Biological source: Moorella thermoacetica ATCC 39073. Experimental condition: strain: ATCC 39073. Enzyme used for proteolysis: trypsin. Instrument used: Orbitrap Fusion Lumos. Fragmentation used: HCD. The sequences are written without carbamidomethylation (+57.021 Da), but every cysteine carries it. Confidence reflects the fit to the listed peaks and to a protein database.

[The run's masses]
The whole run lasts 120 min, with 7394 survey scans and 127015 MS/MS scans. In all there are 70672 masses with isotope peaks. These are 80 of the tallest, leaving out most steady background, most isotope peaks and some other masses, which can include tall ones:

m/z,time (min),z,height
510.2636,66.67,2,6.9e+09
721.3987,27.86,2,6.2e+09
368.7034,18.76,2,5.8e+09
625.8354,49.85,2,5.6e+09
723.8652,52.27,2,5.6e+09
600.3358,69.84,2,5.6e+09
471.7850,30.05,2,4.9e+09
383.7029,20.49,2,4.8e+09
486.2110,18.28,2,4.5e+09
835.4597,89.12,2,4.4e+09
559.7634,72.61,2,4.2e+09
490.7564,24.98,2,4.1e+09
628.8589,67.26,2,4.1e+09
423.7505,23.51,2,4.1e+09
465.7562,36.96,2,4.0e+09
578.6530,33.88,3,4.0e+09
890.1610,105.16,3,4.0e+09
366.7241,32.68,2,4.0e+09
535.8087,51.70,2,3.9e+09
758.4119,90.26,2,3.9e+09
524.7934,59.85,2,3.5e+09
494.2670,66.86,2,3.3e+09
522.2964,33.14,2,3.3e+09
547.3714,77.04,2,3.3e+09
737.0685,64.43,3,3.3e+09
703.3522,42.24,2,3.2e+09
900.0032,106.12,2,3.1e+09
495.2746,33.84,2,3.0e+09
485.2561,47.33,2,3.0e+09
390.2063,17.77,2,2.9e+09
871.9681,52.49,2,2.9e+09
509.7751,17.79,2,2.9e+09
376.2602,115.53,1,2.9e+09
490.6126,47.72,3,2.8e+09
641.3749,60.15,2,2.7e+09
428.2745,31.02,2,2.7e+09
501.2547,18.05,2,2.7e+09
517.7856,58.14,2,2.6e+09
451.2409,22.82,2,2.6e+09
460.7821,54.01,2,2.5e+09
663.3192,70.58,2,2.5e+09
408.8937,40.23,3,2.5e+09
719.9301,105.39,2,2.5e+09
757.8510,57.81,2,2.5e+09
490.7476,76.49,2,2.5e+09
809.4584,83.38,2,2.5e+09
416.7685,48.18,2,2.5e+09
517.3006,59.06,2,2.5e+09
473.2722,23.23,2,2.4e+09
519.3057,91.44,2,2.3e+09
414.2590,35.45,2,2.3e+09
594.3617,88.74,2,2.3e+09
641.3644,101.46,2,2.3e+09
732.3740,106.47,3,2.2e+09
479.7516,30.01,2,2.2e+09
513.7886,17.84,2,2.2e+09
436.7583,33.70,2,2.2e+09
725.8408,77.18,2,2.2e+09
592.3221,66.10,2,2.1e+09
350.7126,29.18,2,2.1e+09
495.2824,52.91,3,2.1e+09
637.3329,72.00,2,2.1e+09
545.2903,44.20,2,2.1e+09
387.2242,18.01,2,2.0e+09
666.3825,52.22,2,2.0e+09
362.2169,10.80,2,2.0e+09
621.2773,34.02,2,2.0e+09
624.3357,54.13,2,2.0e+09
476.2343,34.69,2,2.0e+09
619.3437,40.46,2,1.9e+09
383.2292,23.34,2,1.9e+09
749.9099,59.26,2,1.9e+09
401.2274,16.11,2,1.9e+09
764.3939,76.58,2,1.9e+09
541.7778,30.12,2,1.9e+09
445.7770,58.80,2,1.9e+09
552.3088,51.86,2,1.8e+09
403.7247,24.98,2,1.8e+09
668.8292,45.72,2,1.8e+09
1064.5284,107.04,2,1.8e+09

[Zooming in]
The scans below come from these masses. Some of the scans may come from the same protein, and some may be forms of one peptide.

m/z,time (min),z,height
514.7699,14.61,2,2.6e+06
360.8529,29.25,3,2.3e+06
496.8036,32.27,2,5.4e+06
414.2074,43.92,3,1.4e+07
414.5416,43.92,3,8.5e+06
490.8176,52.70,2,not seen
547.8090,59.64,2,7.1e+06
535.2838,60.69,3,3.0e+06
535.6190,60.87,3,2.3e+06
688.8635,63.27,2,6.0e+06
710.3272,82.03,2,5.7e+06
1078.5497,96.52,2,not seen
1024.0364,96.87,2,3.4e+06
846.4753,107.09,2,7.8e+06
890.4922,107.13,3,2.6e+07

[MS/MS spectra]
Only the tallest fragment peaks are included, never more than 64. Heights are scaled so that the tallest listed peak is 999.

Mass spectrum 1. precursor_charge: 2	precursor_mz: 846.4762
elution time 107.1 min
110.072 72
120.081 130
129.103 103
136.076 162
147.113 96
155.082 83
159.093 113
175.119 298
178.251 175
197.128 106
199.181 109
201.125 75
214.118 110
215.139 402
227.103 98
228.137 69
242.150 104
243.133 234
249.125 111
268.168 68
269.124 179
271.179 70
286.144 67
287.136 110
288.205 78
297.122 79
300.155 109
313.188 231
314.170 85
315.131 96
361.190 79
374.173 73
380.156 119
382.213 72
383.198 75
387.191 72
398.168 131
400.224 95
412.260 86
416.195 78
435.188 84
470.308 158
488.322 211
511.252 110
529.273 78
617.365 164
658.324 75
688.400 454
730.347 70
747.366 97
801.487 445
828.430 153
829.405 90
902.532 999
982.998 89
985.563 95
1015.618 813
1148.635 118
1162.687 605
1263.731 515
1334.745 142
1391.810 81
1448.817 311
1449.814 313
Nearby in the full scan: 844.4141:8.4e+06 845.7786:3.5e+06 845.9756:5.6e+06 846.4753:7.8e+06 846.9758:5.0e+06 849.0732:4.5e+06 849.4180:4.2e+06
Peptide call: LEGGATFLTLAETVIR selected as M+1
Posterior probability: 0.99
Other candidates: none close
Fragment annotation:
110.072 72 [unknown]
120.081 130 [F immonium]
129.103 103 [unknown]
136.076 162 [unknown]
147.113 96 [unknown]
155.082 83 [unknown]
159.093 113 [unknown]
175.119 298 [y(1)]
178.251 175 [unknown]
197.128 106 [unknown]
199.181 109 [unknown]
201.125 75 [internal TV]
214.118 110 [unknown]
215.139 402 [a(2)]
227.103 98 [unknown]
228.137 69 [unknown]
242.150 104 [unknown]
243.133 234 [b(2)]
249.125 111 [internal TF]
268.168 68 [unknown]
269.124 179 [unknown]
271.179 70 [y(2)-NH3]
286.144 67 [unknown]
287.136 110 [internal GGAT]
288.205 78 [y(2)]
297.122 79 [unknown]
300.155 109 [b(3)]
313.188 231 [unknown]
314.170 85 [internal LAE]
315.131 96 [internal EGGA]
361.190 79 [unknown]
374.173 73 [unknown]
380.156 119 [unknown]
382.213 72 [unknown]
383.198 75 [unknown]
387.191 72 [unknown]
398.168 131 [unknown]
400.224 95 [unknown]
412.260 86 [unknown]
416.195 78 [unknown]
435.188 84 [unknown]
470.308 158 [y(4)-H2O]
488.322 211 [y(4)]
511.252 110 [b(6)-H2O]
529.273 78 [unknown]
617.365 164 [y(5)]
658.324 75 [b(7)-H2O]
688.400 454 [y(6)]
730.347 70 [unknown]
747.366 97 [unknown]
801.487 445 [y(7)]
828.430 153 [unknown]
829.405 90 [unknown]
902.532 999 [y(8)]
982.998 89 [unknown]
985.563 95 [unknown]
1015.618 813 [y(9)]
1148.635 118 [unknown]
1162.687 605 [y(10)]
1263.731 515 [y(11)]
1334.745 142 [unknown]
1391.810 81 [y(13)]
1448.817 311 [y(14)]
1449.814 313 [y(14) isotope]

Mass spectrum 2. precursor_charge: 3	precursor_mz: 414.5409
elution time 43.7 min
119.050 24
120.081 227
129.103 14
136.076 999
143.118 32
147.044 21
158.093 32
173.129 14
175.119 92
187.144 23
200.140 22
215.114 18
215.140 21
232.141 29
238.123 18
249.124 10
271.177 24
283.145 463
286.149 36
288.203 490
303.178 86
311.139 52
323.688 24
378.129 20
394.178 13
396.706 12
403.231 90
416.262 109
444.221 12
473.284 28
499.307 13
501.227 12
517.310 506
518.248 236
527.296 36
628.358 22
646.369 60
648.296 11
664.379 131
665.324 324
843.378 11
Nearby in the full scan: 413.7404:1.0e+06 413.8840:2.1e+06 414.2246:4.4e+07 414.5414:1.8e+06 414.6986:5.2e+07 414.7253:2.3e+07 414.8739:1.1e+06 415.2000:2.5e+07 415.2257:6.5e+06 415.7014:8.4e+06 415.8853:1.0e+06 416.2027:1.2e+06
Peptide call: no peptide assigned

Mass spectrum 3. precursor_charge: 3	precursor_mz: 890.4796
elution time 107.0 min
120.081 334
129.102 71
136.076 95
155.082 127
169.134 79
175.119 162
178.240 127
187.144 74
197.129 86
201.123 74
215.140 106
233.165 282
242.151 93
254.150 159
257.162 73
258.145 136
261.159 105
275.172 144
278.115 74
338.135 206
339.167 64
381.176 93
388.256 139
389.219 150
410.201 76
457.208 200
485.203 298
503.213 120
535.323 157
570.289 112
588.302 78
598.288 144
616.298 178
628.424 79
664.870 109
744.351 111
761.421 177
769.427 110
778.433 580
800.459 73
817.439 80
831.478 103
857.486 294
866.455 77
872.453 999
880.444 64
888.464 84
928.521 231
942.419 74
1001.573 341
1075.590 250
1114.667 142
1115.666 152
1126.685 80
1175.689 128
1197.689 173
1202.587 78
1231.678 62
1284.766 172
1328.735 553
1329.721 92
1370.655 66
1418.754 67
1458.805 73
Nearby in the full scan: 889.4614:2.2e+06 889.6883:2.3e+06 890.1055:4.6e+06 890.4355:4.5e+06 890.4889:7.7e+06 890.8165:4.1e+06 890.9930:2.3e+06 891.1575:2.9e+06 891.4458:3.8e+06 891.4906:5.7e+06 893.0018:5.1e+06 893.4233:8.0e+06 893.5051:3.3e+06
Peptide call: EIHLLGYNFDPTAPVLASALEEIR selected as M+1
Posterior probability: 0.60
Other candidates: SNAIVVARDGVTLGIGAGQM(+15.99)NRVGAAR, 0.05
The fragments do not clearly separate these candidates.
Fragment annotation (first sequence):
120.081 334 [F immonium]
129.102 71 [unknown]
136.076 95 [Y immonium]
155.082 127 [unknown]
169.134 79 [unknown]
175.119 162 [y(1)]
178.240 127 [unknown]
187.144 74 [unknown]
197.129 86 [unknown]
201.123 74 [unknown]
215.140 106 [a(2)]
233.165 282 [unknown]
242.151 93 [unknown]
254.150 159 [unknown]
257.162 73 [unknown]
258.145 136 [unknown]
261.159 105 [unknown]
275.172 144 [unknown]
278.115 74 [unknown]
338.135 206 [unknown]
339.167 64 [unknown]
381.176 93 [unknown]
388.256 139 [unknown]
389.219 150 [unknown]
410.201 76 [unknown]
457.208 200 [unknown]
485.203 298 [unknown]
503.213 120 [unknown]
535.323 157 [unknown]
570.289 112 [unknown]
588.302 78 [unknown]
598.288 144 [unknown]
616.298 178 [unknown]
628.424 79 [unknown]
664.870 109 [unknown]
744.351 111 [unknown]
761.421 177 [unknown]
769.427 110 [unknown]
778.433 580 [unknown]
800.459 73 [unknown]
817.439 80 [y(7)]
831.478 103 [unknown]
857.486 294 [unknown]
866.455 77 [unknown]
872.453 999 [unknown]
880.444 64 [unknown]
888.464 84 [y(8)]
928.521 231 [unknown]
942.419 74 [unknown]
1001.573 341 [y(9)]
1075.590 250 [unknown]
1114.667 142 [unknown]
1115.666 152 [unknown]
1126.685 80 [unknown]
1175.689 128 [unknown]
1197.689 173 [y(11)]
1202.587 78 [b(10)]
1231.678 62 [unknown]
1284.766 172 [unknown]
1328.735 553 [unknown]
1329.721 92 [unknown]
1370.655 66 [unknown]
1418.754 67 [unknown]
1458.805 73 [unknown]

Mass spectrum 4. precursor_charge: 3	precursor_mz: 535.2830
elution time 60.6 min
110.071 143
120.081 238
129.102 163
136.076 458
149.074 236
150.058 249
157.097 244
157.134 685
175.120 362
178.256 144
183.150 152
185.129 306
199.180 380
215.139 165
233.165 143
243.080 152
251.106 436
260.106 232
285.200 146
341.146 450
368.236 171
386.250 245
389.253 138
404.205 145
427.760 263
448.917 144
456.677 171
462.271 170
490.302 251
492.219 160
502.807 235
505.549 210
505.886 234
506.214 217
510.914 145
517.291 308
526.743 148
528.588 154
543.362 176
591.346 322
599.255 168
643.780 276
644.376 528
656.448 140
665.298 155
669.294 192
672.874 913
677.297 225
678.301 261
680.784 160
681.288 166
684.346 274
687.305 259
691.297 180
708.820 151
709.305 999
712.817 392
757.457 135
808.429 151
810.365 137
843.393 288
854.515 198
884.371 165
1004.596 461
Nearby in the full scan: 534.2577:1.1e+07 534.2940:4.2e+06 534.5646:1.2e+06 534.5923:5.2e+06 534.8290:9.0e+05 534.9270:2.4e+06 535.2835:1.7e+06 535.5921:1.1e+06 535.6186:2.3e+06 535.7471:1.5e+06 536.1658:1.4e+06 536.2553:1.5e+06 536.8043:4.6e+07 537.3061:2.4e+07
Peptide call: MQPGADPNHLLALAR
Posterior probability: 0.90
Other candidates: none close
Fragment annotation:
110.071 143 [H immonium]
120.081 238 [unknown]
129.102 163 [unknown]
136.076 458 [unknown]
149.074 236 [unknown]
150.058 249 [unknown]
157.097 244 [unknown]
157.134 685 [unknown]
175.120 362 [y(1)]
178.256 144 [unknown]
183.150 152 [unknown]
185.129 306 [unknown]
199.180 380 [unknown]
215.139 165 [unknown]
233.165 143 [unknown]
243.080 152 [b(2)-NH3]
251.106 436 [unknown]
260.106 232 [b(2)]
285.200 146 [unknown]
341.146 450 [unknown]
368.236 171 [unknown]
386.250 245 [unknown]
389.253 138 [unknown]
404.205 145 [unknown]
427.760 263 [unknown]
448.917 144 [y(13)^3]
456.677 171 [unknown]
462.271 170 [unknown]
490.302 251 [unknown]
492.219 160 [unknown]
502.807 235 [y(9)^2]
505.549 210 [unknown]
505.886 234 [unknown]
506.214 217 [unknown]
510.914 145 [unknown]
517.291 308 [unknown]
526.743 148 [unknown]
528.588 154 [unknown]
543.362 176 [y(5)]
591.346 322 [unknown]
599.255 168 [unknown]
643.780 276 [unknown]
644.376 528 [unknown]
656.448 140 [y(6)]
665.298 155 [unknown]
669.294 192 [unknown]
672.874 913 [y(13)^2]
677.297 225 [unknown]
678.301 261 [unknown]
680.784 160 [unknown]
681.288 166 [unknown]
684.346 274 [unknown]
687.305 259 [unknown]
691.297 180 [unknown]
708.820 151 [unknown]
709.305 999 [unknown]
712.817 392 [unknown]
757.457 135 [unknown]
808.429 151 [unknown]
810.365 137 [unknown]
843.393 288 [unknown]
854.515 198 [unknown]
884.371 165 [unknown]
1004.596 461 [y(9)]

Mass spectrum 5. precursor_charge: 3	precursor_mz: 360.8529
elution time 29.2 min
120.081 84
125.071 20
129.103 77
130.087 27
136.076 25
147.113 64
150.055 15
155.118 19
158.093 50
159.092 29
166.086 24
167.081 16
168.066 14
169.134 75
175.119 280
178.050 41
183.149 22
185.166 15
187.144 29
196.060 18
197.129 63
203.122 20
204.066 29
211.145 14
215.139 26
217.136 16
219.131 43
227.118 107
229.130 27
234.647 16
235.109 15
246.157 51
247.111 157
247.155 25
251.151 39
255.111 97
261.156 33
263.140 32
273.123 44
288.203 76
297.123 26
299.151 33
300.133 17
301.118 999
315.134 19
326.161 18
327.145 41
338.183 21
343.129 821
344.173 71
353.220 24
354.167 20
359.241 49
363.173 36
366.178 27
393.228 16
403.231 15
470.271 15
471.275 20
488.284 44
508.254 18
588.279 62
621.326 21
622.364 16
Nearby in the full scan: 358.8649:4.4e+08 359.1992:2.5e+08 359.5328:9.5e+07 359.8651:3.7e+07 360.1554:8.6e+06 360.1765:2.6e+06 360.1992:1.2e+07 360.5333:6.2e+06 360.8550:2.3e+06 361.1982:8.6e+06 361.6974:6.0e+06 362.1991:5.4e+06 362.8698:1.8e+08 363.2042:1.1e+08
Peptide call: ELIHSYYR
Posterior probability: 0.50
Other candidates: none close
Fragment annotation:
120.081 84 [unknown]
125.071 20 [unknown]
129.103 77 [unknown]
130.087 27 [unknown]
136.076 25 [Y immonium]
147.113 64 [unknown]
150.055 15 [unknown]
155.118 19 [unknown]
158.093 50 [y(1)-NH3]
159.092 29 [unknown]
166.086 24 [unknown]
167.081 16 [unknown]
168.066 14 [unknown]
169.134 75 [unknown]
175.119 280 [y(1)]
178.050 41 [unknown]
183.149 22 [unknown]
185.166 15 [unknown]
187.144 29 [unknown]
196.060 18 [unknown]
197.129 63 [unknown]
203.122 20 [unknown]
204.066 29 [unknown]
211.145 14 [unknown]
215.139 26 [a(2)]
217.136 16 [unknown]
219.131 43 [unknown]
227.118 107 [unknown]
229.130 27 [unknown]
234.647 16 [unknown]
235.109 15 [unknown]
246.157 51 [unknown]
247.111 157 [unknown]
247.155 25 [unknown]
251.151 39 [unknown]
255.111 97 [unknown]
261.156 33 [unknown]
263.140 32 [unknown]
273.123 44 [unknown]
288.203 76 [unknown]
297.123 26 [unknown]
299.151 33 [unknown]
300.133 17 [unknown]
301.118 999 [unknown]
315.134 19 [unknown]
326.161 18 [unknown]
327.145 41 [unknown]
338.183 21 [y(2)]
343.129 821 [unknown]
344.173 71 [unknown]
353.220 24 [unknown]
354.167 20 [y(5)-H2O^2]
359.241 49 [unknown]
363.173 36 [y(5)^2]
366.178 27 [unknown]
393.228 16 [unknown]
403.231 15 [unknown]
470.271 15 [unknown]
471.275 20 [unknown]
488.284 44 [unknown]
508.254 18 [unknown]
588.279 62 [y(4)]
621.326 21 [unknown]
622.364 16 [unknown]

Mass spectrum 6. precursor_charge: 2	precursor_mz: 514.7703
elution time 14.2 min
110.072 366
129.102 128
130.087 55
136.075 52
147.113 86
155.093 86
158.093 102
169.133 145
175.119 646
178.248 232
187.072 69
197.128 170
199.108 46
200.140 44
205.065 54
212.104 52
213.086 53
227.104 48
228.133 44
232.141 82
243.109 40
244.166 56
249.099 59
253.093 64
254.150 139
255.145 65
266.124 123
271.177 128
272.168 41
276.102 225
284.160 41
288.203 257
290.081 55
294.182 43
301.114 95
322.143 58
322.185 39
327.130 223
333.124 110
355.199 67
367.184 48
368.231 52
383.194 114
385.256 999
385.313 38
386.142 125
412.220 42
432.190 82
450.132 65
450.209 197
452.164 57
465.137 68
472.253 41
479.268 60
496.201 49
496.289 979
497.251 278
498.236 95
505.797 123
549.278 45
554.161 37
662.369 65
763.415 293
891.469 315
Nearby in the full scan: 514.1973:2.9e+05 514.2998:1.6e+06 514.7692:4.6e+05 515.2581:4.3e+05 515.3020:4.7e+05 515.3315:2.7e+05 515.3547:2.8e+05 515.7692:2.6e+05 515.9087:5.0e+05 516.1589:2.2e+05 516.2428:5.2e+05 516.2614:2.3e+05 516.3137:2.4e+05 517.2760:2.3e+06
Peptide call: HQTICTLR
Posterior probability: 0.99
Other candidates: none close
Fragment annotation:
110.072 366 [H immonium]
129.102 128 [unknown]
130.087 55 [unknown]
136.075 52 [unknown]
147.113 86 [unknown]
155.093 86 [unknown]
158.093 102 [y(1)-NH3]
169.133 145 [unknown]
175.119 646 [y(1)]
178.248 232 [unknown]
187.072 69 [unknown]
197.128 170 [unknown]
199.108 46 [unknown]
200.140 44 [unknown]
205.065 54 [unknown]
212.104 52 [unknown]
213.086 53 [unknown]
227.104 48 [unknown]
228.133 44 [unknown]
232.141 82 [unknown]
243.109 40 [unknown]
244.166 56 [unknown]
249.099 59 [b(2)-NH3]
253.093 64 [unknown]
254.150 139 [unknown]
255.145 65 [unknown]
266.124 123 [b(2)]
271.177 128 [y(2)-NH3]
272.168 41 [unknown]
276.102 225 [unknown]
284.160 41 [unknown]
288.203 257 [y(2)]
290.081 55 [unknown]
294.182 43 [unknown]
301.114 95 [unknown]
322.143 58 [unknown]
322.185 39 [unknown]
327.130 223 [unknown]
333.124 110 [unknown]
355.199 67 [unknown]
367.184 48 [unknown]
368.231 52 [unknown]
383.194 114 [unknown]
385.256 999 [unknown]
385.313 38 [unknown]
386.142 125 [unknown]
412.220 42 [unknown]
432.190 82 [unknown]
450.132 65 [unknown]
450.209 197 [unknown]
452.164 57 [unknown]
465.137 68 [unknown]
472.253 41 [unknown]
479.268 60 [unknown]
496.201 49 [unknown]
496.289 979 [unknown]
497.251 278 [unknown]
498.236 95 [unknown]
505.797 123 [unknown]
549.278 45 [y(4)]
554.161 37 [unknown]
662.369 65 [y(5)]
763.415 293 [y(6)]
891.469 315 [y(7)]

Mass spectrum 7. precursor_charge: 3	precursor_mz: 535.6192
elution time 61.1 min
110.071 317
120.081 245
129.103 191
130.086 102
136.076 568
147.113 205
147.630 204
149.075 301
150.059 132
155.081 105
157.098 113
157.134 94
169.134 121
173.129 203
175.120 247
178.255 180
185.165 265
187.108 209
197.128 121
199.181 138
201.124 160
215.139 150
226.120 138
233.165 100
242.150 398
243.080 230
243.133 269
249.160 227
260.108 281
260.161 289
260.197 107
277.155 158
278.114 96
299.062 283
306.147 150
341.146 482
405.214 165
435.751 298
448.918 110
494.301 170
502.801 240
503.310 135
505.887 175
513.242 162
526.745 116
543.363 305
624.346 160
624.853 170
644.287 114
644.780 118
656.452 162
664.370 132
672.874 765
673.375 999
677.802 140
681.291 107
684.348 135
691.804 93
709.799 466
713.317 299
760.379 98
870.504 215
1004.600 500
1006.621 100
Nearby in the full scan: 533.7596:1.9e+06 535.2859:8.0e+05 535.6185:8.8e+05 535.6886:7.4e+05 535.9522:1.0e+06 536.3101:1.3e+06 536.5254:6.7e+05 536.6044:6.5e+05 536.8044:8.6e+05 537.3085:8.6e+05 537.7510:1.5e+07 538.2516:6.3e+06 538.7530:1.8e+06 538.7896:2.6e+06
Peptide call: MQPGADPNHLLALAR selected as M+1
Posterior probability: 0.90
Other candidates: none close
Fragment annotation:
110.071 317 [H immonium]
120.081 245 [unknown]
129.103 191 [unknown]
130.086 102 [unknown]
136.076 568 [unknown]
147.113 205 [unknown]
147.630 204 [unknown]
149.075 301 [unknown]
150.059 132 [unknown]
155.081 105 [unknown]
157.098 113 [unknown]
157.134 94 [unknown]
169.134 121 [unknown]
173.129 203 [unknown]
175.120 247 [y(1)]
178.255 180 [unknown]
185.165 265 [unknown]
187.108 209 [unknown]
197.128 121 [unknown]
199.181 138 [unknown]
201.124 160 [unknown]
215.139 150 [unknown]
226.120 138 [internal PGA]
233.165 100 [unknown]
242.150 398 [unknown]
243.080 230 [b(2)-NH3]
243.133 269 [unknown]
249.160 227 [unknown]
260.108 281 [b(2)]
260.161 289 [unknown]
260.197 107 [unknown]
277.155 158 [unknown]
278.114 96 [unknown]
299.062 283 [unknown]
306.147 150 [unknown]
341.146 482 [internal PGAD]
405.214 165 [unknown]
435.751 298 [unknown]
448.918 110 [y(13)^3]
494.301 170 [unknown]
502.801 240 [y(9)^2]
503.310 135 [unknown]
505.887 175 [unknown]
513.242 162 [unknown]
526.745 116 [unknown]
543.363 305 [y(5)]
624.346 160 [y(12)^2]
624.853 170 [y(12)^2 isotope]
644.287 114 [unknown]
644.780 118 [unknown]
656.452 162 [y(6)]
664.370 132 [y(13)-NH3^2]
672.874 765 [y(13)^2]
673.375 999 [y(13)^2 isotope]
677.802 140 [unknown]
681.291 107 [unknown]
684.348 135 [unknown]
691.804 93 [unknown]
709.799 466 [unknown]
713.317 299 [unknown]
760.379 98 [unknown]
870.504 215 [unknown]
1004.600 500 [y(9)]
1006.621 100 [unknown]

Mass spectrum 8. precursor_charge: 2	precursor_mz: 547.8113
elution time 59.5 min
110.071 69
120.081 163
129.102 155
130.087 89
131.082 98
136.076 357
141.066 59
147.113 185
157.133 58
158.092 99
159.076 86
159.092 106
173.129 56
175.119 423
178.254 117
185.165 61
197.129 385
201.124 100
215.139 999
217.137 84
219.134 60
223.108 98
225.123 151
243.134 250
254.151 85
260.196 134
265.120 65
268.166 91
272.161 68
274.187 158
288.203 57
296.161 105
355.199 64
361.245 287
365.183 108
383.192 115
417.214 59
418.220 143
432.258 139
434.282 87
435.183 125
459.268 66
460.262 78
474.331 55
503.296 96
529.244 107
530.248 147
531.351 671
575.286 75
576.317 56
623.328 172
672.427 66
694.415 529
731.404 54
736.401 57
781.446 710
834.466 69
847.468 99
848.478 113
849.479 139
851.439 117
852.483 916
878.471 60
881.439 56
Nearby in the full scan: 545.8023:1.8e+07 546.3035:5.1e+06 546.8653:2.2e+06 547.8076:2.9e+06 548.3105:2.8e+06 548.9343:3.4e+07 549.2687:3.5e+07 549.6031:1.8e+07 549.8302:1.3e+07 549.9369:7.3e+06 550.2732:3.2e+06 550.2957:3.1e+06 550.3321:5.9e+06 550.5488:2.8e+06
Peptide call: ELASYGITLK
Posterior probability: 0.99
Other candidates: none close
Fragment annotation:
110.071 69 [unknown]
120.081 163 [unknown]
129.102 155 [y(1)-H2O]
130.087 89 [y(1)-NH3]
131.082 98 [internal AS-CO]
136.076 357 [Y immonium]
141.066 59 [internal AS-H2O]
147.113 185 [y(1)]
157.133 58 [unknown]
158.092 99 [unknown]
159.076 86 [internal AS]
159.092 106 [unknown]
173.129 56 [unknown]
175.119 423 [unknown]
178.254 117 [unknown]
185.165 61 [unknown]
197.129 385 [unknown]
201.124 100 [unknown]
215.139 999 [a(2)]
217.137 84 [unknown]
219.134 60 [unknown]
223.108 98 [unknown]
225.123 151 [b(2)-H2O]
243.134 250 [b(2)]
254.151 85 [internal LAS-H2O]
260.196 134 [y(2)]
265.120 65 [unknown]
268.166 91 [unknown]
272.161 68 [internal LAS]
274.187 158 [unknown]
288.203 57 [unknown]
296.161 105 [b(3)-H2O]
355.199 64 [unknown]
361.245 287 [y(3)]
365.183 108 [unknown]
383.192 115 [b(4)-H2O]
417.214 59 [unknown]
418.220 143 [unknown]
432.258 139 [unknown]
434.282 87 [unknown]
435.183 125 [unknown]
459.268 66 [unknown]
460.262 78 [unknown]
474.331 55 [y(4)]
503.296 96 [unknown]
529.244 107 [unknown]
530.248 147 [unknown]
531.351 671 [y(5)]
575.286 75 [unknown]
576.317 56 [unknown]
623.328 172 [unknown]
672.427 66 [unknown]
694.415 529 [y(6)]
731.404 54 [unknown]
736.401 57 [unknown]
781.446 710 [y(7)]
834.466 69 [y(8)-H2O]
847.468 99 [unknown]
848.478 113 [unknown]
849.479 139 [unknown]
851.439 117 [unknown]
852.483 916 [y(8)]
878.471 60 [unknown]
881.439 56 [unknown]

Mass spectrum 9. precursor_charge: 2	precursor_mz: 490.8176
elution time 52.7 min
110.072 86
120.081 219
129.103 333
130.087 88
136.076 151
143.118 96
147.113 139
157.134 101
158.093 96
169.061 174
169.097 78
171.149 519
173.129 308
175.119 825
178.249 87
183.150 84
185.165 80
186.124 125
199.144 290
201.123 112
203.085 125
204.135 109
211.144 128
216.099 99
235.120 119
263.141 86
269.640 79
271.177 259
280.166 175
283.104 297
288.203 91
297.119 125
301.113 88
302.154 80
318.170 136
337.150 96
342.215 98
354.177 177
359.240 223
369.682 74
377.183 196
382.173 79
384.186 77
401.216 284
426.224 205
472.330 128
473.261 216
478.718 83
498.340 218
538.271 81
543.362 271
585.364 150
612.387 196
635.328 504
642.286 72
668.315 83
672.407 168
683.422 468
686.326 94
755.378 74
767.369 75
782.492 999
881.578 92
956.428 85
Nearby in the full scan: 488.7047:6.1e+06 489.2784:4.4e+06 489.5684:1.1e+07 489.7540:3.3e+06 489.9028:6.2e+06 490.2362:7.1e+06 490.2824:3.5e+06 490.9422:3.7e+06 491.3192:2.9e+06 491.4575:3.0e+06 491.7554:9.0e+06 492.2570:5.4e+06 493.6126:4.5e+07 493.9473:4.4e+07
Peptide call: VVVANPLLR
Posterior probability: 0.99
Other candidates: none close
Fragment annotation:
110.072 86 [unknown]
120.081 219 [unknown]
129.103 333 [unknown]
130.087 88 [unknown]
136.076 151 [unknown]
143.118 96 [unknown]
147.113 139 [unknown]
157.134 101 [unknown]
158.093 96 [y(1)-NH3]
169.061 174 [unknown]
169.097 78 [unknown]
171.149 519 [a(2)]
173.129 308 [unknown]
175.119 825 [y(1)]
178.249 87 [unknown]
183.150 84 [unknown]
185.165 80 [unknown]
186.124 125 [unknown]
199.144 290 [b(2)]
201.123 112 [unknown]
203.085 125 [unknown]
204.135 109 [unknown]
211.144 128 [unknown]
216.099 99 [unknown]
235.120 119 [unknown]
263.141 86 [unknown]
269.640 79 [unknown]
271.177 259 [y(2)-NH3]
280.166 175 [unknown]
283.104 297 [unknown]
288.203 91 [y(2)]
297.119 125 [unknown]
301.113 88 [unknown]
302.154 80 [unknown]
318.170 136 [unknown]
337.150 96 [unknown]
342.215 98 [y(6)^2]
354.177 177 [unknown]
359.240 223 [unknown]
369.682 74 [unknown]
377.183 196 [unknown]
382.173 79 [unknown]
384.186 77 [unknown]
401.216 284 [unknown]
426.224 205 [unknown]
472.330 128 [unknown]
473.261 216 [unknown]
478.718 83 [unknown]
498.340 218 [y(4)]
538.271 81 [unknown]
543.362 271 [unknown]
585.364 150 [unknown]
612.387 196 [y(5)]
635.328 504 [unknown]
642.286 72 [unknown]
668.315 83 [unknown]
672.407 168 [unknown]
683.422 468 [y(6)]
686.326 94 [unknown]
755.378 74 [unknown]
767.369 75 [unknown]
782.492 999 [y(7)]
881.578 92 [unknown]
956.428 85 [unknown]
Likely co-fragmented peptide: EGNVLGMMPHPER, charge 3, m/z 489.57; its peaks: 301.113: b(3) | 401.216: y(3) | 538.271: y(4) | 635.328: y(5)

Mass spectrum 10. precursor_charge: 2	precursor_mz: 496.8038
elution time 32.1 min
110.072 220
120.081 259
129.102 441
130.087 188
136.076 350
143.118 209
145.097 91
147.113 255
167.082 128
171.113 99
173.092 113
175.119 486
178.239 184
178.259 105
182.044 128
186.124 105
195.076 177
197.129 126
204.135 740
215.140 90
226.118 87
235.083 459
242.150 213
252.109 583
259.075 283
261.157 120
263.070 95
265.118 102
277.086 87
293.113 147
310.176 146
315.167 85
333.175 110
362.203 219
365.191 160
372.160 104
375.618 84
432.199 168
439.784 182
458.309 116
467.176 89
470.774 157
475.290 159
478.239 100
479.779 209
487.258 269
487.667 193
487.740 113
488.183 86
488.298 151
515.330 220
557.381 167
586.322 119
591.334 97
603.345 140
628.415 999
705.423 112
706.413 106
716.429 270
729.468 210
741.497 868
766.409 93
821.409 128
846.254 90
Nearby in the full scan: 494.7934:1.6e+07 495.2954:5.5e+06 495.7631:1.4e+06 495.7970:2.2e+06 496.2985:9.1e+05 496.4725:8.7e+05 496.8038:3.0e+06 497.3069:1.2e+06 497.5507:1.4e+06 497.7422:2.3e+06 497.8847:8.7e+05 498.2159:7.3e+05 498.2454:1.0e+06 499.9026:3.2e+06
Peptide call: NHILQVLR
Posterior probability: 0.99
Other candidates: none close
Fragment annotation:
110.072 220 [H immonium]
120.081 259 [unknown]
129.102 441 [unknown]
130.087 188 [unknown]
136.076 350 [unknown]
143.118 209 [unknown]
145.097 91 [unknown]
147.113 255 [unknown]
167.082 128 [unknown]
171.113 99 [unknown]
173.092 113 [unknown]
175.119 486 [y(1)]
178.239 184 [unknown]
178.259 105 [unknown]
182.044 128 [unknown]
186.124 105 [unknown]
195.076 177 [unknown]
197.129 126 [unknown]
204.135 740 [unknown]
215.140 90 [unknown]
226.118 87 [unknown]
235.083 459 [b(2)-NH3]
242.150 213 [unknown]
252.109 583 [b(2)]
259.075 283 [unknown]
261.157 120 [unknown]
263.070 95 [unknown]
265.118 102 [unknown]
277.086 87 [unknown]
293.113 147 [unknown]
310.176 146 [unknown]
315.167 85 [unknown]
333.175 110 [unknown]
362.203 219 [unknown]
365.191 160 [b(3)]
372.160 104 [unknown]
375.618 84 [unknown]
432.199 168 [unknown]
439.784 182 [y(7)^2]
458.309 116 [unknown]
467.176 89 [unknown]
470.774 157 [unknown]
475.290 159 [unknown]
478.239 100 [unknown]
479.779 209 [unknown]
487.258 269 [unknown]
487.667 193 [unknown]
487.740 113 [unknown]
488.183 86 [unknown]
488.298 151 [unknown]
515.330 220 [y(4)]
557.381 167 [unknown]
586.322 119 [unknown]
591.334 97 [unknown]
603.345 140 [unknown]
628.415 999 [y(5)]
705.423 112 [unknown]
706.413 106 [unknown]
716.429 270 [unknown]
729.468 210 [unknown]
741.497 868 [y(6)]
766.409 93 [unknown]
821.409 128 [unknown]
846.254 90 [unknown]

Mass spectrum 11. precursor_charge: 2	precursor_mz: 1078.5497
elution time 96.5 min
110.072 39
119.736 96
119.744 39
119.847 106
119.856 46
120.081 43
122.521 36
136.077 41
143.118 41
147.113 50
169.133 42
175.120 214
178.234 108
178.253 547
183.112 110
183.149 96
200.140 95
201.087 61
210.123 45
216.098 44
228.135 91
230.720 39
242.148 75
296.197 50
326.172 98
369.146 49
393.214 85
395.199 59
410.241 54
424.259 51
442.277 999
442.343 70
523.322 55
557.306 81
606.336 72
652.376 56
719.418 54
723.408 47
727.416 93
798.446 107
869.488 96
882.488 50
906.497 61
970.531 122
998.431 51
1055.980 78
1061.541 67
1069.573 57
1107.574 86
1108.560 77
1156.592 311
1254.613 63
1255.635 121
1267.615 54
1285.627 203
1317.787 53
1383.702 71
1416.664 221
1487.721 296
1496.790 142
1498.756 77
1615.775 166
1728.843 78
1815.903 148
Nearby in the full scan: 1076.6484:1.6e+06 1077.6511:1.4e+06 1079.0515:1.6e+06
Peptide call: QVLSLQAMEGETAAAVDPVAR
Posterior probability: 0.90
Other candidates: none close
Fragment annotation:
110.072 39 [unknown]
119.736 96 [unknown]
119.744 39 [unknown]
119.847 106 [unknown]
119.856 46 [unknown]
120.081 43 [unknown]
122.521 36 [unknown]
136.077 41 [unknown]
143.118 41 [unknown]
147.113 50 [unknown]
169.133 42 [unknown]
175.120 214 [y(1)]
178.234 108 [unknown]
178.253 547 [unknown]
183.112 110 [unknown]
183.149 96 [unknown]
200.140 95 [a(2)]
201.087 61 [unknown]
210.123 45 [b(2)-H2O]
216.098 44 [unknown]
228.135 91 [b(2)]
230.720 39 [unknown]
242.148 75 [internal LQ]
296.197 50 [unknown]
326.172 98 [unknown]
369.146 49 [unknown]
393.214 85 [unknown]
395.199 59 [unknown]
410.241 54 [b(4)-H2O]
424.259 51 [unknown]
442.277 999 [y(4)]
442.343 70 [unknown]
523.322 55 [b(5)-H2O]
557.306 81 [y(5)]
606.336 72 [unknown]
652.376 56 [b(6)-NH3]
719.418 54 [unknown]
723.408 47 [b(7)-NH3]
727.416 93 [y(7)]
798.446 107 [y(8)]
869.488 96 [y(9)]
882.488 50 [unknown]
906.497 61 [unknown]
970.531 122 [y(10)]
998.431 51 [unknown]
1055.980 78 [unknown]
1061.541 67 [unknown]
1069.573 57 [unknown]
1107.574 86 [unknown]
1108.560 77 [unknown]
1156.592 311 [y(12)]
1254.613 63 [unknown]
1255.635 121 [unknown]
1267.615 54 [y(13)-H2O]
1285.627 203 [y(13)]
1317.787 53 [unknown]
1383.702 71 [unknown]
1416.664 221 [y(14)]
1487.721 296 [y(15)]
1496.790 142 [unknown]
1498.756 77 [unknown]
1615.775 166 [y(16)]
1728.843 78 [y(17)]
1815.903 148 [y(18)]

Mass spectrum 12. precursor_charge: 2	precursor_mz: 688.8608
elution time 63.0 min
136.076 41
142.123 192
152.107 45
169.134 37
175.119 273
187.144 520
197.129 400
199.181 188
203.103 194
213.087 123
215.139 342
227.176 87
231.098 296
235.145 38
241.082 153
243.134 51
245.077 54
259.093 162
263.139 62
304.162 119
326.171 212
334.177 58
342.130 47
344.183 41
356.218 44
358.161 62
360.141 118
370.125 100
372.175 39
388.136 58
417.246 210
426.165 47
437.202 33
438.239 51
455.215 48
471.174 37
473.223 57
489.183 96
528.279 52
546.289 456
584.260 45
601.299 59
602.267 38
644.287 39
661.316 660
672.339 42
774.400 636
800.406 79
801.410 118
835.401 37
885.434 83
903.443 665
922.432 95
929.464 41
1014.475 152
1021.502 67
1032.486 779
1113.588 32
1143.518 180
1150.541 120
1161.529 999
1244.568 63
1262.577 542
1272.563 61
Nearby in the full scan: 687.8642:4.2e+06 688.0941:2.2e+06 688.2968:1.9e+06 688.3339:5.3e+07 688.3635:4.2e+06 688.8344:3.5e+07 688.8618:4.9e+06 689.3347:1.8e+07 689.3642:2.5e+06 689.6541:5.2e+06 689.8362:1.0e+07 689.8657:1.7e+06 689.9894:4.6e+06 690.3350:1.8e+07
Peptide call: LIEVSYAYYQK
Posterior probability: 0.90
Other candidates: none close
Fragment annotation:
136.076 41 [Y immonium]
142.123 192 [unknown]
152.107 45 [unknown]
169.134 37 [unknown]
175.119 273 [unknown]
187.144 520 [unknown]
197.129 400 [unknown]
199.181 188 [a(2)]
203.103 194 [unknown]
213.087 123 [unknown]
215.139 342 [unknown]
227.176 87 [b(2)]
231.098 296 [unknown]
235.145 38 [unknown]
241.082 153 [unknown]
243.134 51 [unknown]
245.077 54 [unknown]
259.093 162 [unknown]
263.139 62 [unknown]
304.162 119 [unknown]
326.171 212 [unknown]
334.177 58 [unknown]
342.130 47 [unknown]
344.183 41 [unknown]
356.218 44 [b(3)]
358.161 62 [unknown]
360.141 118 [unknown]
370.125 100 [unknown]
372.175 39 [unknown]
388.136 58 [unknown]
417.246 210 [unknown]
426.165 47 [unknown]
437.202 33 [unknown]
438.239 51 [y(3)]
455.215 48 [unknown]
471.174 37 [unknown]
473.223 57 [unknown]
489.183 96 [unknown]
528.279 52 [unknown]
546.289 456 [unknown]
584.260 45 [unknown]
601.299 59 [y(4)]
602.267 38 [unknown]
644.287 39 [unknown]
661.316 660 [unknown]
672.339 42 [y(5)]
774.400 636 [unknown]
800.406 79 [unknown]
801.410 118 [unknown]
835.401 37 [y(6)]
885.434 83 [unknown]
903.443 665 [unknown]
922.432 95 [y(7)]
929.464 41 [unknown]
1014.475 152 [unknown]
1021.502 67 [y(8)]
1032.486 779 [unknown]
1113.588 32 [unknown]
1143.518 180 [unknown]
1150.541 120 [y(9)]
1161.529 999 [unknown]
1244.568 63 [unknown]
1262.577 542 [unknown]
1272.563 61 [unknown]
Likely co-fragmented peptide: ITEEELDELER, charge 2, m/z 688.33; its peaks: 175.119: y(1) | 215.139: b(2) | 304.162: y(2) | 344.183: b(3) | 417.246: y(3) | 473.223: b(4) | 546.289: y(4) | 602.267: b(5) | 661.316: y(5) | 774.400: y(6) | 903.443: y(7) | 1032.486: y(8) | 1161.529: y(9) | 1262.577: y(10)

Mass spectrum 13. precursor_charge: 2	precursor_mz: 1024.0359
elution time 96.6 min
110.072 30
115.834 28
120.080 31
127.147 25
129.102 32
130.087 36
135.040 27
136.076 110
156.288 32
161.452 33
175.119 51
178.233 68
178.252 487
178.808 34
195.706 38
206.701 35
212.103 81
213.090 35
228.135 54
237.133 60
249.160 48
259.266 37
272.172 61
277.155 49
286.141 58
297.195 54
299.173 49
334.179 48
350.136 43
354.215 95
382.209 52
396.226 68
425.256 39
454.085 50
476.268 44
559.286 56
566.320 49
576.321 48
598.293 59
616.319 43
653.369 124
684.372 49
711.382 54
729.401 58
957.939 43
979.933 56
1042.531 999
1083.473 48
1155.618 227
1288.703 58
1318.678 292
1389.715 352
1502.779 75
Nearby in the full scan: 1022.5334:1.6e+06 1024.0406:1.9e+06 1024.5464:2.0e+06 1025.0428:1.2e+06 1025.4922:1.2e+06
Peptide call: YLGPGGLAYIPYEGNPLPR
Posterior probability: 0.99
Other candidates: none close
Fragment annotation:
110.072 30 [unknown]
115.834 28 [unknown]
120.080 31 [unknown]
127.147 25 [unknown]
129.102 32 [unknown]
130.087 36 [unknown]
135.040 27 [unknown]
136.076 110 [Y immonium]
156.288 32 [unknown]
161.452 33 [unknown]
175.119 51 [y(1)]
178.233 68 [unknown]
178.252 487 [unknown]
178.808 34 [unknown]
195.706 38 [unknown]
206.701 35 [unknown]
212.103 81 [internal NP]
213.090 35 [unknown]
228.135 54 [internal GGL]
237.133 60 [unknown]
249.160 48 [a(2)]
259.266 37 [unknown]
272.172 61 [y(2)]
277.155 49 [b(2)]
286.141 58 [unknown]
297.195 54 [unknown]
299.173 49 [internal GGLA]
334.179 48 [b(3)]
350.136 43 [internal YEG]
354.215 95 [unknown]
382.209 52 [internal GNPL]
396.226 68 [internal PGGLA]
425.256 39 [unknown]
454.085 50 [unknown]
476.268 44 [unknown]
559.286 56 [internal PGGLAY]
566.320 49 [unknown]
576.321 48 [unknown]
598.293 59 [unknown]
616.319 43 [unknown]
653.369 124 [y(6)]
684.372 49 [unknown]
711.382 54 [b(8)-H2O]
729.401 58 [b(8)]
957.939 43 [unknown]
979.933 56 [unknown]
1042.531 999 [y(9)]
1083.473 48 [unknown]
1155.618 227 [y(10)]
1288.703 58 [unknown]
1318.678 292 [y(11)]
1389.715 352 [y(12)]
1502.779 75 [unknown]

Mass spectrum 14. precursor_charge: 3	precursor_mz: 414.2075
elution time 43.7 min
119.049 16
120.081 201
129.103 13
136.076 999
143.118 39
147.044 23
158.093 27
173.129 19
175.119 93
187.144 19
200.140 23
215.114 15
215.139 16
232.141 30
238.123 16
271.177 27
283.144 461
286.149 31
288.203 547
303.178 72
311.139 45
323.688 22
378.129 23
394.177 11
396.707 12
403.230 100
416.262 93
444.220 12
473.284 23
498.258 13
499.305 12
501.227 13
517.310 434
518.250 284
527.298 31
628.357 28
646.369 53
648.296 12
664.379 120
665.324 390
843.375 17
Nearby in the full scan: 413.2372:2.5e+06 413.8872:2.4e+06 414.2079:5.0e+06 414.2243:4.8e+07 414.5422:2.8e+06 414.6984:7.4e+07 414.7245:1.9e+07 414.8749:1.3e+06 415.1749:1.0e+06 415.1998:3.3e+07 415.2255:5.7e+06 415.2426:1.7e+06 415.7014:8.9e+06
Peptide call: GINLTEDHWR
Posterior probability: 0.60
Other candidates: none close
Fragment annotation:
119.049 16 [unknown]
120.081 201 [unknown]
129.103 13 [unknown]
136.076 999 [unknown]
143.118 39 [a(2)]
147.044 23 [unknown]
158.093 27 [y(1)-NH3]
173.129 19 [unknown]
175.119 93 [y(1)]
187.144 19 [unknown]
200.140 23 [unknown]
215.114 15 [unknown]
215.139 16 [unknown]
232.141 30 [unknown]
238.123 16 [unknown]
271.177 27 [unknown]
283.144 461 [unknown]
286.149 31 [unknown]
288.203 547 [unknown]
303.178 72 [unknown]
311.139 45 [unknown]
323.688 22 [unknown]
378.129 23 [unknown]
394.177 11 [unknown]
396.707 12 [unknown]
403.230 100 [unknown]
416.262 93 [unknown]
444.220 12 [unknown]
473.284 23 [unknown]
498.258 13 [y(3)]
499.305 12 [unknown]
501.227 13 [unknown]
517.310 434 [unknown]
518.250 284 [unknown]
527.298 31 [unknown]
628.357 28 [unknown]
646.369 53 [unknown]
648.296 12 [unknown]
664.379 120 [unknown]
665.324 390 [unknown]
843.375 17 [y(6)]
Likely co-fragmented peptide: YFTLAGR, charge 2, m/z 414.22; its peaks: 232.141: y(2) | 303.178: y(3) | 311.139: b(2) | 416.262: y(4) | 517.310: y(5) | 664.379: y(6)

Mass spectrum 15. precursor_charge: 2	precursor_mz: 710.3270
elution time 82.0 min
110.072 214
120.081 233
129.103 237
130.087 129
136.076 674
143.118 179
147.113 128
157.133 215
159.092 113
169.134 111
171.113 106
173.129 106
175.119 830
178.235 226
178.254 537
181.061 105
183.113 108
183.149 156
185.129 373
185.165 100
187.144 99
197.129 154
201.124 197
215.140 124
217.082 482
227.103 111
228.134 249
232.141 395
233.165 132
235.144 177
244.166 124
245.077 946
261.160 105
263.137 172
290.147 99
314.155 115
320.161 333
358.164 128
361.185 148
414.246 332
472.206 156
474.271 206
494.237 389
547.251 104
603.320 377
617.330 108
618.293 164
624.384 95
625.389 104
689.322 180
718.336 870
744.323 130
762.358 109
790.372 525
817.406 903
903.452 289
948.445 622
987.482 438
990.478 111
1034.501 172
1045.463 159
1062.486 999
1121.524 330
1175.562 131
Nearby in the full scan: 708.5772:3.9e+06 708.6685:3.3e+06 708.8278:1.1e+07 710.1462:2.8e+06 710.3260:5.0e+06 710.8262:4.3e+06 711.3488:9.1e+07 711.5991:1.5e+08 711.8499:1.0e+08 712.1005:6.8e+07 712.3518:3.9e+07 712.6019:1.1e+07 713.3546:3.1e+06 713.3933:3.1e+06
Peptide call: DEINMVDELADR
Posterior probability: 0.99
Other candidates: none close
Fragment annotation:
110.072 214 [unknown]
120.081 233 [unknown]
129.103 237 [unknown]
130.087 129 [unknown]
136.076 674 [unknown]
143.118 179 [unknown]
147.113 128 [unknown]
157.133 215 [unknown]
159.092 113 [unknown]
169.134 111 [unknown]
171.113 106 [unknown]
173.129 106 [unknown]
175.119 830 [y(1)]
178.235 226 [unknown]
178.254 537 [unknown]
181.061 105 [unknown]
183.113 108 [unknown]
183.149 156 [unknown]
185.129 373 [unknown]
185.165 100 [unknown]
187.144 99 [unknown]
197.129 154 [unknown]
201.124 197 [unknown]
215.140 124 [unknown]
217.082 482 [a(2)]
227.103 111 [unknown]
228.134 249 [internal IN]
232.141 395 [unknown]
233.165 132 [unknown]
235.144 177 [unknown]
244.166 124 [unknown]
245.077 946 [b(2)]
261.160 105 [unknown]
263.137 172 [unknown]
290.147 99 [y(2)]
314.155 115 [unknown]
320.161 333 [unknown]
358.164 128 [b(3)]
361.185 148 [y(3)]
414.246 332 [unknown]
472.206 156 [b(4)]
474.271 206 [y(4)]
494.237 389 [unknown]
547.251 104 [unknown]
603.320 377 [y(5)]
617.330 108 [unknown]
618.293 164 [unknown]
624.384 95 [unknown]
625.389 104 [unknown]
689.322 180 [unknown]
718.336 870 [y(6)]
744.323 130 [unknown]
762.358 109 [unknown]
790.372 525 [unknown]
817.406 903 [y(7)]
903.452 289 [unknown]
948.445 622 [y(8)]
987.482 438 [unknown]
990.478 111 [unknown]
1034.501 172 [unknown]
1045.463 159 [y(9)-NH3]
1062.486 999 [y(9)]
1121.524 330 [unknown]
1175.562 131 [y(10)]
Likely co-fragmented peptide: IALSMITAAEADGR, charge 2, m/z 709.87; its peaks: 185.129: b(2) | 232.141: y(2) | 547.251: y(5) | 689.322: y(7) | 790.372: y(8) | 903.452: y(9) | 1034.501: y(10) | 1121.524: y(11)

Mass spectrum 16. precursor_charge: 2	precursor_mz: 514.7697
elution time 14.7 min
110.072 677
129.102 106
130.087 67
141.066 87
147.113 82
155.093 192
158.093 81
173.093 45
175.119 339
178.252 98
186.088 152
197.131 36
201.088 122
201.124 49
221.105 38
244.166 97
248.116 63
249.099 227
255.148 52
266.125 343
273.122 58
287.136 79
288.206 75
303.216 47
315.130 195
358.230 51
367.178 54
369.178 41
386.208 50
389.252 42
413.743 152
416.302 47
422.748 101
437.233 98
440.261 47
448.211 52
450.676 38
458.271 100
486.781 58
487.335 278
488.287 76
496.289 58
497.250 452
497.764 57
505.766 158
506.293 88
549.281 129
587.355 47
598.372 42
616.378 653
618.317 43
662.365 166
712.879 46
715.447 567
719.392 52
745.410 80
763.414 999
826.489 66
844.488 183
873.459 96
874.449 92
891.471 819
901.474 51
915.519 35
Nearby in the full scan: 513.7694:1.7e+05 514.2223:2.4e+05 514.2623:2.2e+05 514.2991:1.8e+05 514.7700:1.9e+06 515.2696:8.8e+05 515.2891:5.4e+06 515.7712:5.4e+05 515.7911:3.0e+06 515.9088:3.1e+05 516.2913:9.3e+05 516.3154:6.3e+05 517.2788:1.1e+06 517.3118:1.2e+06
The same precursor as scan 6 and at about the same time. The peaks in common include that scan's b(2), y(1), y(2), y(4), y(5), y(6) and y(7).
Peptide call: HQTICTLR
Posterior probability: 0.99
Other candidates: none close
Fragment annotation:
110.072 677 [H immonium]
129.102 106 [unknown]
130.087 67 [unknown]
141.066 87 [unknown]
147.113 82 [unknown]
155.093 192 [unknown]
158.093 81 [y(1)-NH3]
173.093 45 [unknown]
175.119 339 [y(1)]
178.252 98 [unknown]
186.088 152 [unknown]
197.131 36 [unknown]
201.088 122 [unknown]
201.124 49 [unknown]
221.105 38 [unknown]
244.166 97 [unknown]
248.116 63 [b(2)-H2O]
249.099 227 [b(2)-NH3]
255.148 52 [unknown]
266.125 343 [b(2)]
273.122 58 [unknown]
287.136 79 [unknown]
288.206 75 [y(2)]
303.216 47 [unknown]
315.130 195 [unknown]
358.230 51 [unknown]
367.178 54 [unknown]
369.178 41 [unknown]
386.208 50 [unknown]
389.252 42 [y(3)]
413.743 152 [unknown]
416.302 47 [unknown]
422.748 101 [unknown]
437.233 98 [y(7)-H2O^2]
440.261 47 [unknown]
448.211 52 [unknown]
450.676 38 [unknown]
458.271 100 [unknown]
486.781 58 [unknown]
487.335 278 [unknown]
488.287 76 [unknown]
496.289 58 [unknown]
497.250 452 [unknown]
497.764 57 [unknown]
505.766 158 [parent-H2O^2]
506.293 88 [unknown]
549.281 129 [y(4)]
587.355 47 [unknown]
598.372 42 [unknown]
616.378 653 [unknown]
618.317 43 [unknown]
662.365 166 [y(5)]
712.879 46 [unknown]
715.447 567 [unknown]
719.392 52 [unknown]
745.410 80 [y(6)-H2O]
763.414 999 [y(6)]
826.489 66 [unknown]
844.488 183 [unknown]
873.459 96 [y(7)-H2O]
874.449 92 [y(7)-NH3]
891.471 819 [y(7)]
901.474 51 [unknown]
915.519 35 [unknown]
Likely co-fragmented peptide: GGAEVEALRK, charge 2, m/z 515.29; its peaks: 147.113: y(1) | 186.088: b(3) | 303.216: y(2) | 315.130: b(4) | 487.335: y(4) | 616.378: y(5) | 715.447: y(6) | 844.488: y(7)

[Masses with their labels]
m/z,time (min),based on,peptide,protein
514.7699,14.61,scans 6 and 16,HQTICTLR,Putative sulfite reductase subunit protein (Q2RI06)
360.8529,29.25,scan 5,ELIHSYYR (uncertain),"PHP-like protein (Q2RJD4), if the peptide is right"
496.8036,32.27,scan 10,NHILQVLR,PHP-like protein (Q2RJD4)
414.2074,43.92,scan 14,GINLTEDHWR (uncertain),"Putative sulfite reductase subunit protein (Q2RI06), if the peptide is right"
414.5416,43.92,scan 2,unlabelled,-
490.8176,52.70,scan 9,VVVANPLLR,sigI
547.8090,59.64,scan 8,ELASYGITLK,sigI
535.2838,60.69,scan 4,MQPGADPNHLLALAR,sigI
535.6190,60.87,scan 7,MQPGADPNHLLALAR selected as M+1,sigI
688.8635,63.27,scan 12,LIEVSYAYYQK,Putative sulfite reductase subunit protein (Q2RI06)
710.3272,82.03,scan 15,DEINMVDELADR,sigI
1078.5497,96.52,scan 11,QVLSLQAMEGETAAAVDPVAR,sigI
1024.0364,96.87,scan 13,YLGPGGLAYIPYEGNPLPR,PHP-like protein (Q2RJD4)
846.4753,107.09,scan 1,LEGGATFLTLAETVIR selected as M+1,sigI
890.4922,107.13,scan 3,EIHLLGYNFDPTAPVLASALEEIR selected as M+1 (uncertain),"PHP-like protein (Q2RJD4), if the peptide is right"

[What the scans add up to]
- Scans 1, 4, 7, 8, 9, 11 and 15: 6 peptides of RNA polymerase sigma factor SigI (sigI, Q2RHT9). These scans cover residues 1-15, 69-84, 99-131, 141-150 and 172-180 of its 242 residues.
- Scans 6, 12 and 16: 2 peptides of Putative sulfite reductase subunit protein (Moth_1631, Q2RI06). These scans cover residues 29-47 of its 84 residues. Scan 14 may belong here too.
- Scans 10 and 13: 2 peptides of PHP-like protein (Moth_1141, Q2RJD4). These scans cover residues 135-142 and 160-178 of its 291 residues. Scans 3 and 5 may belong here too.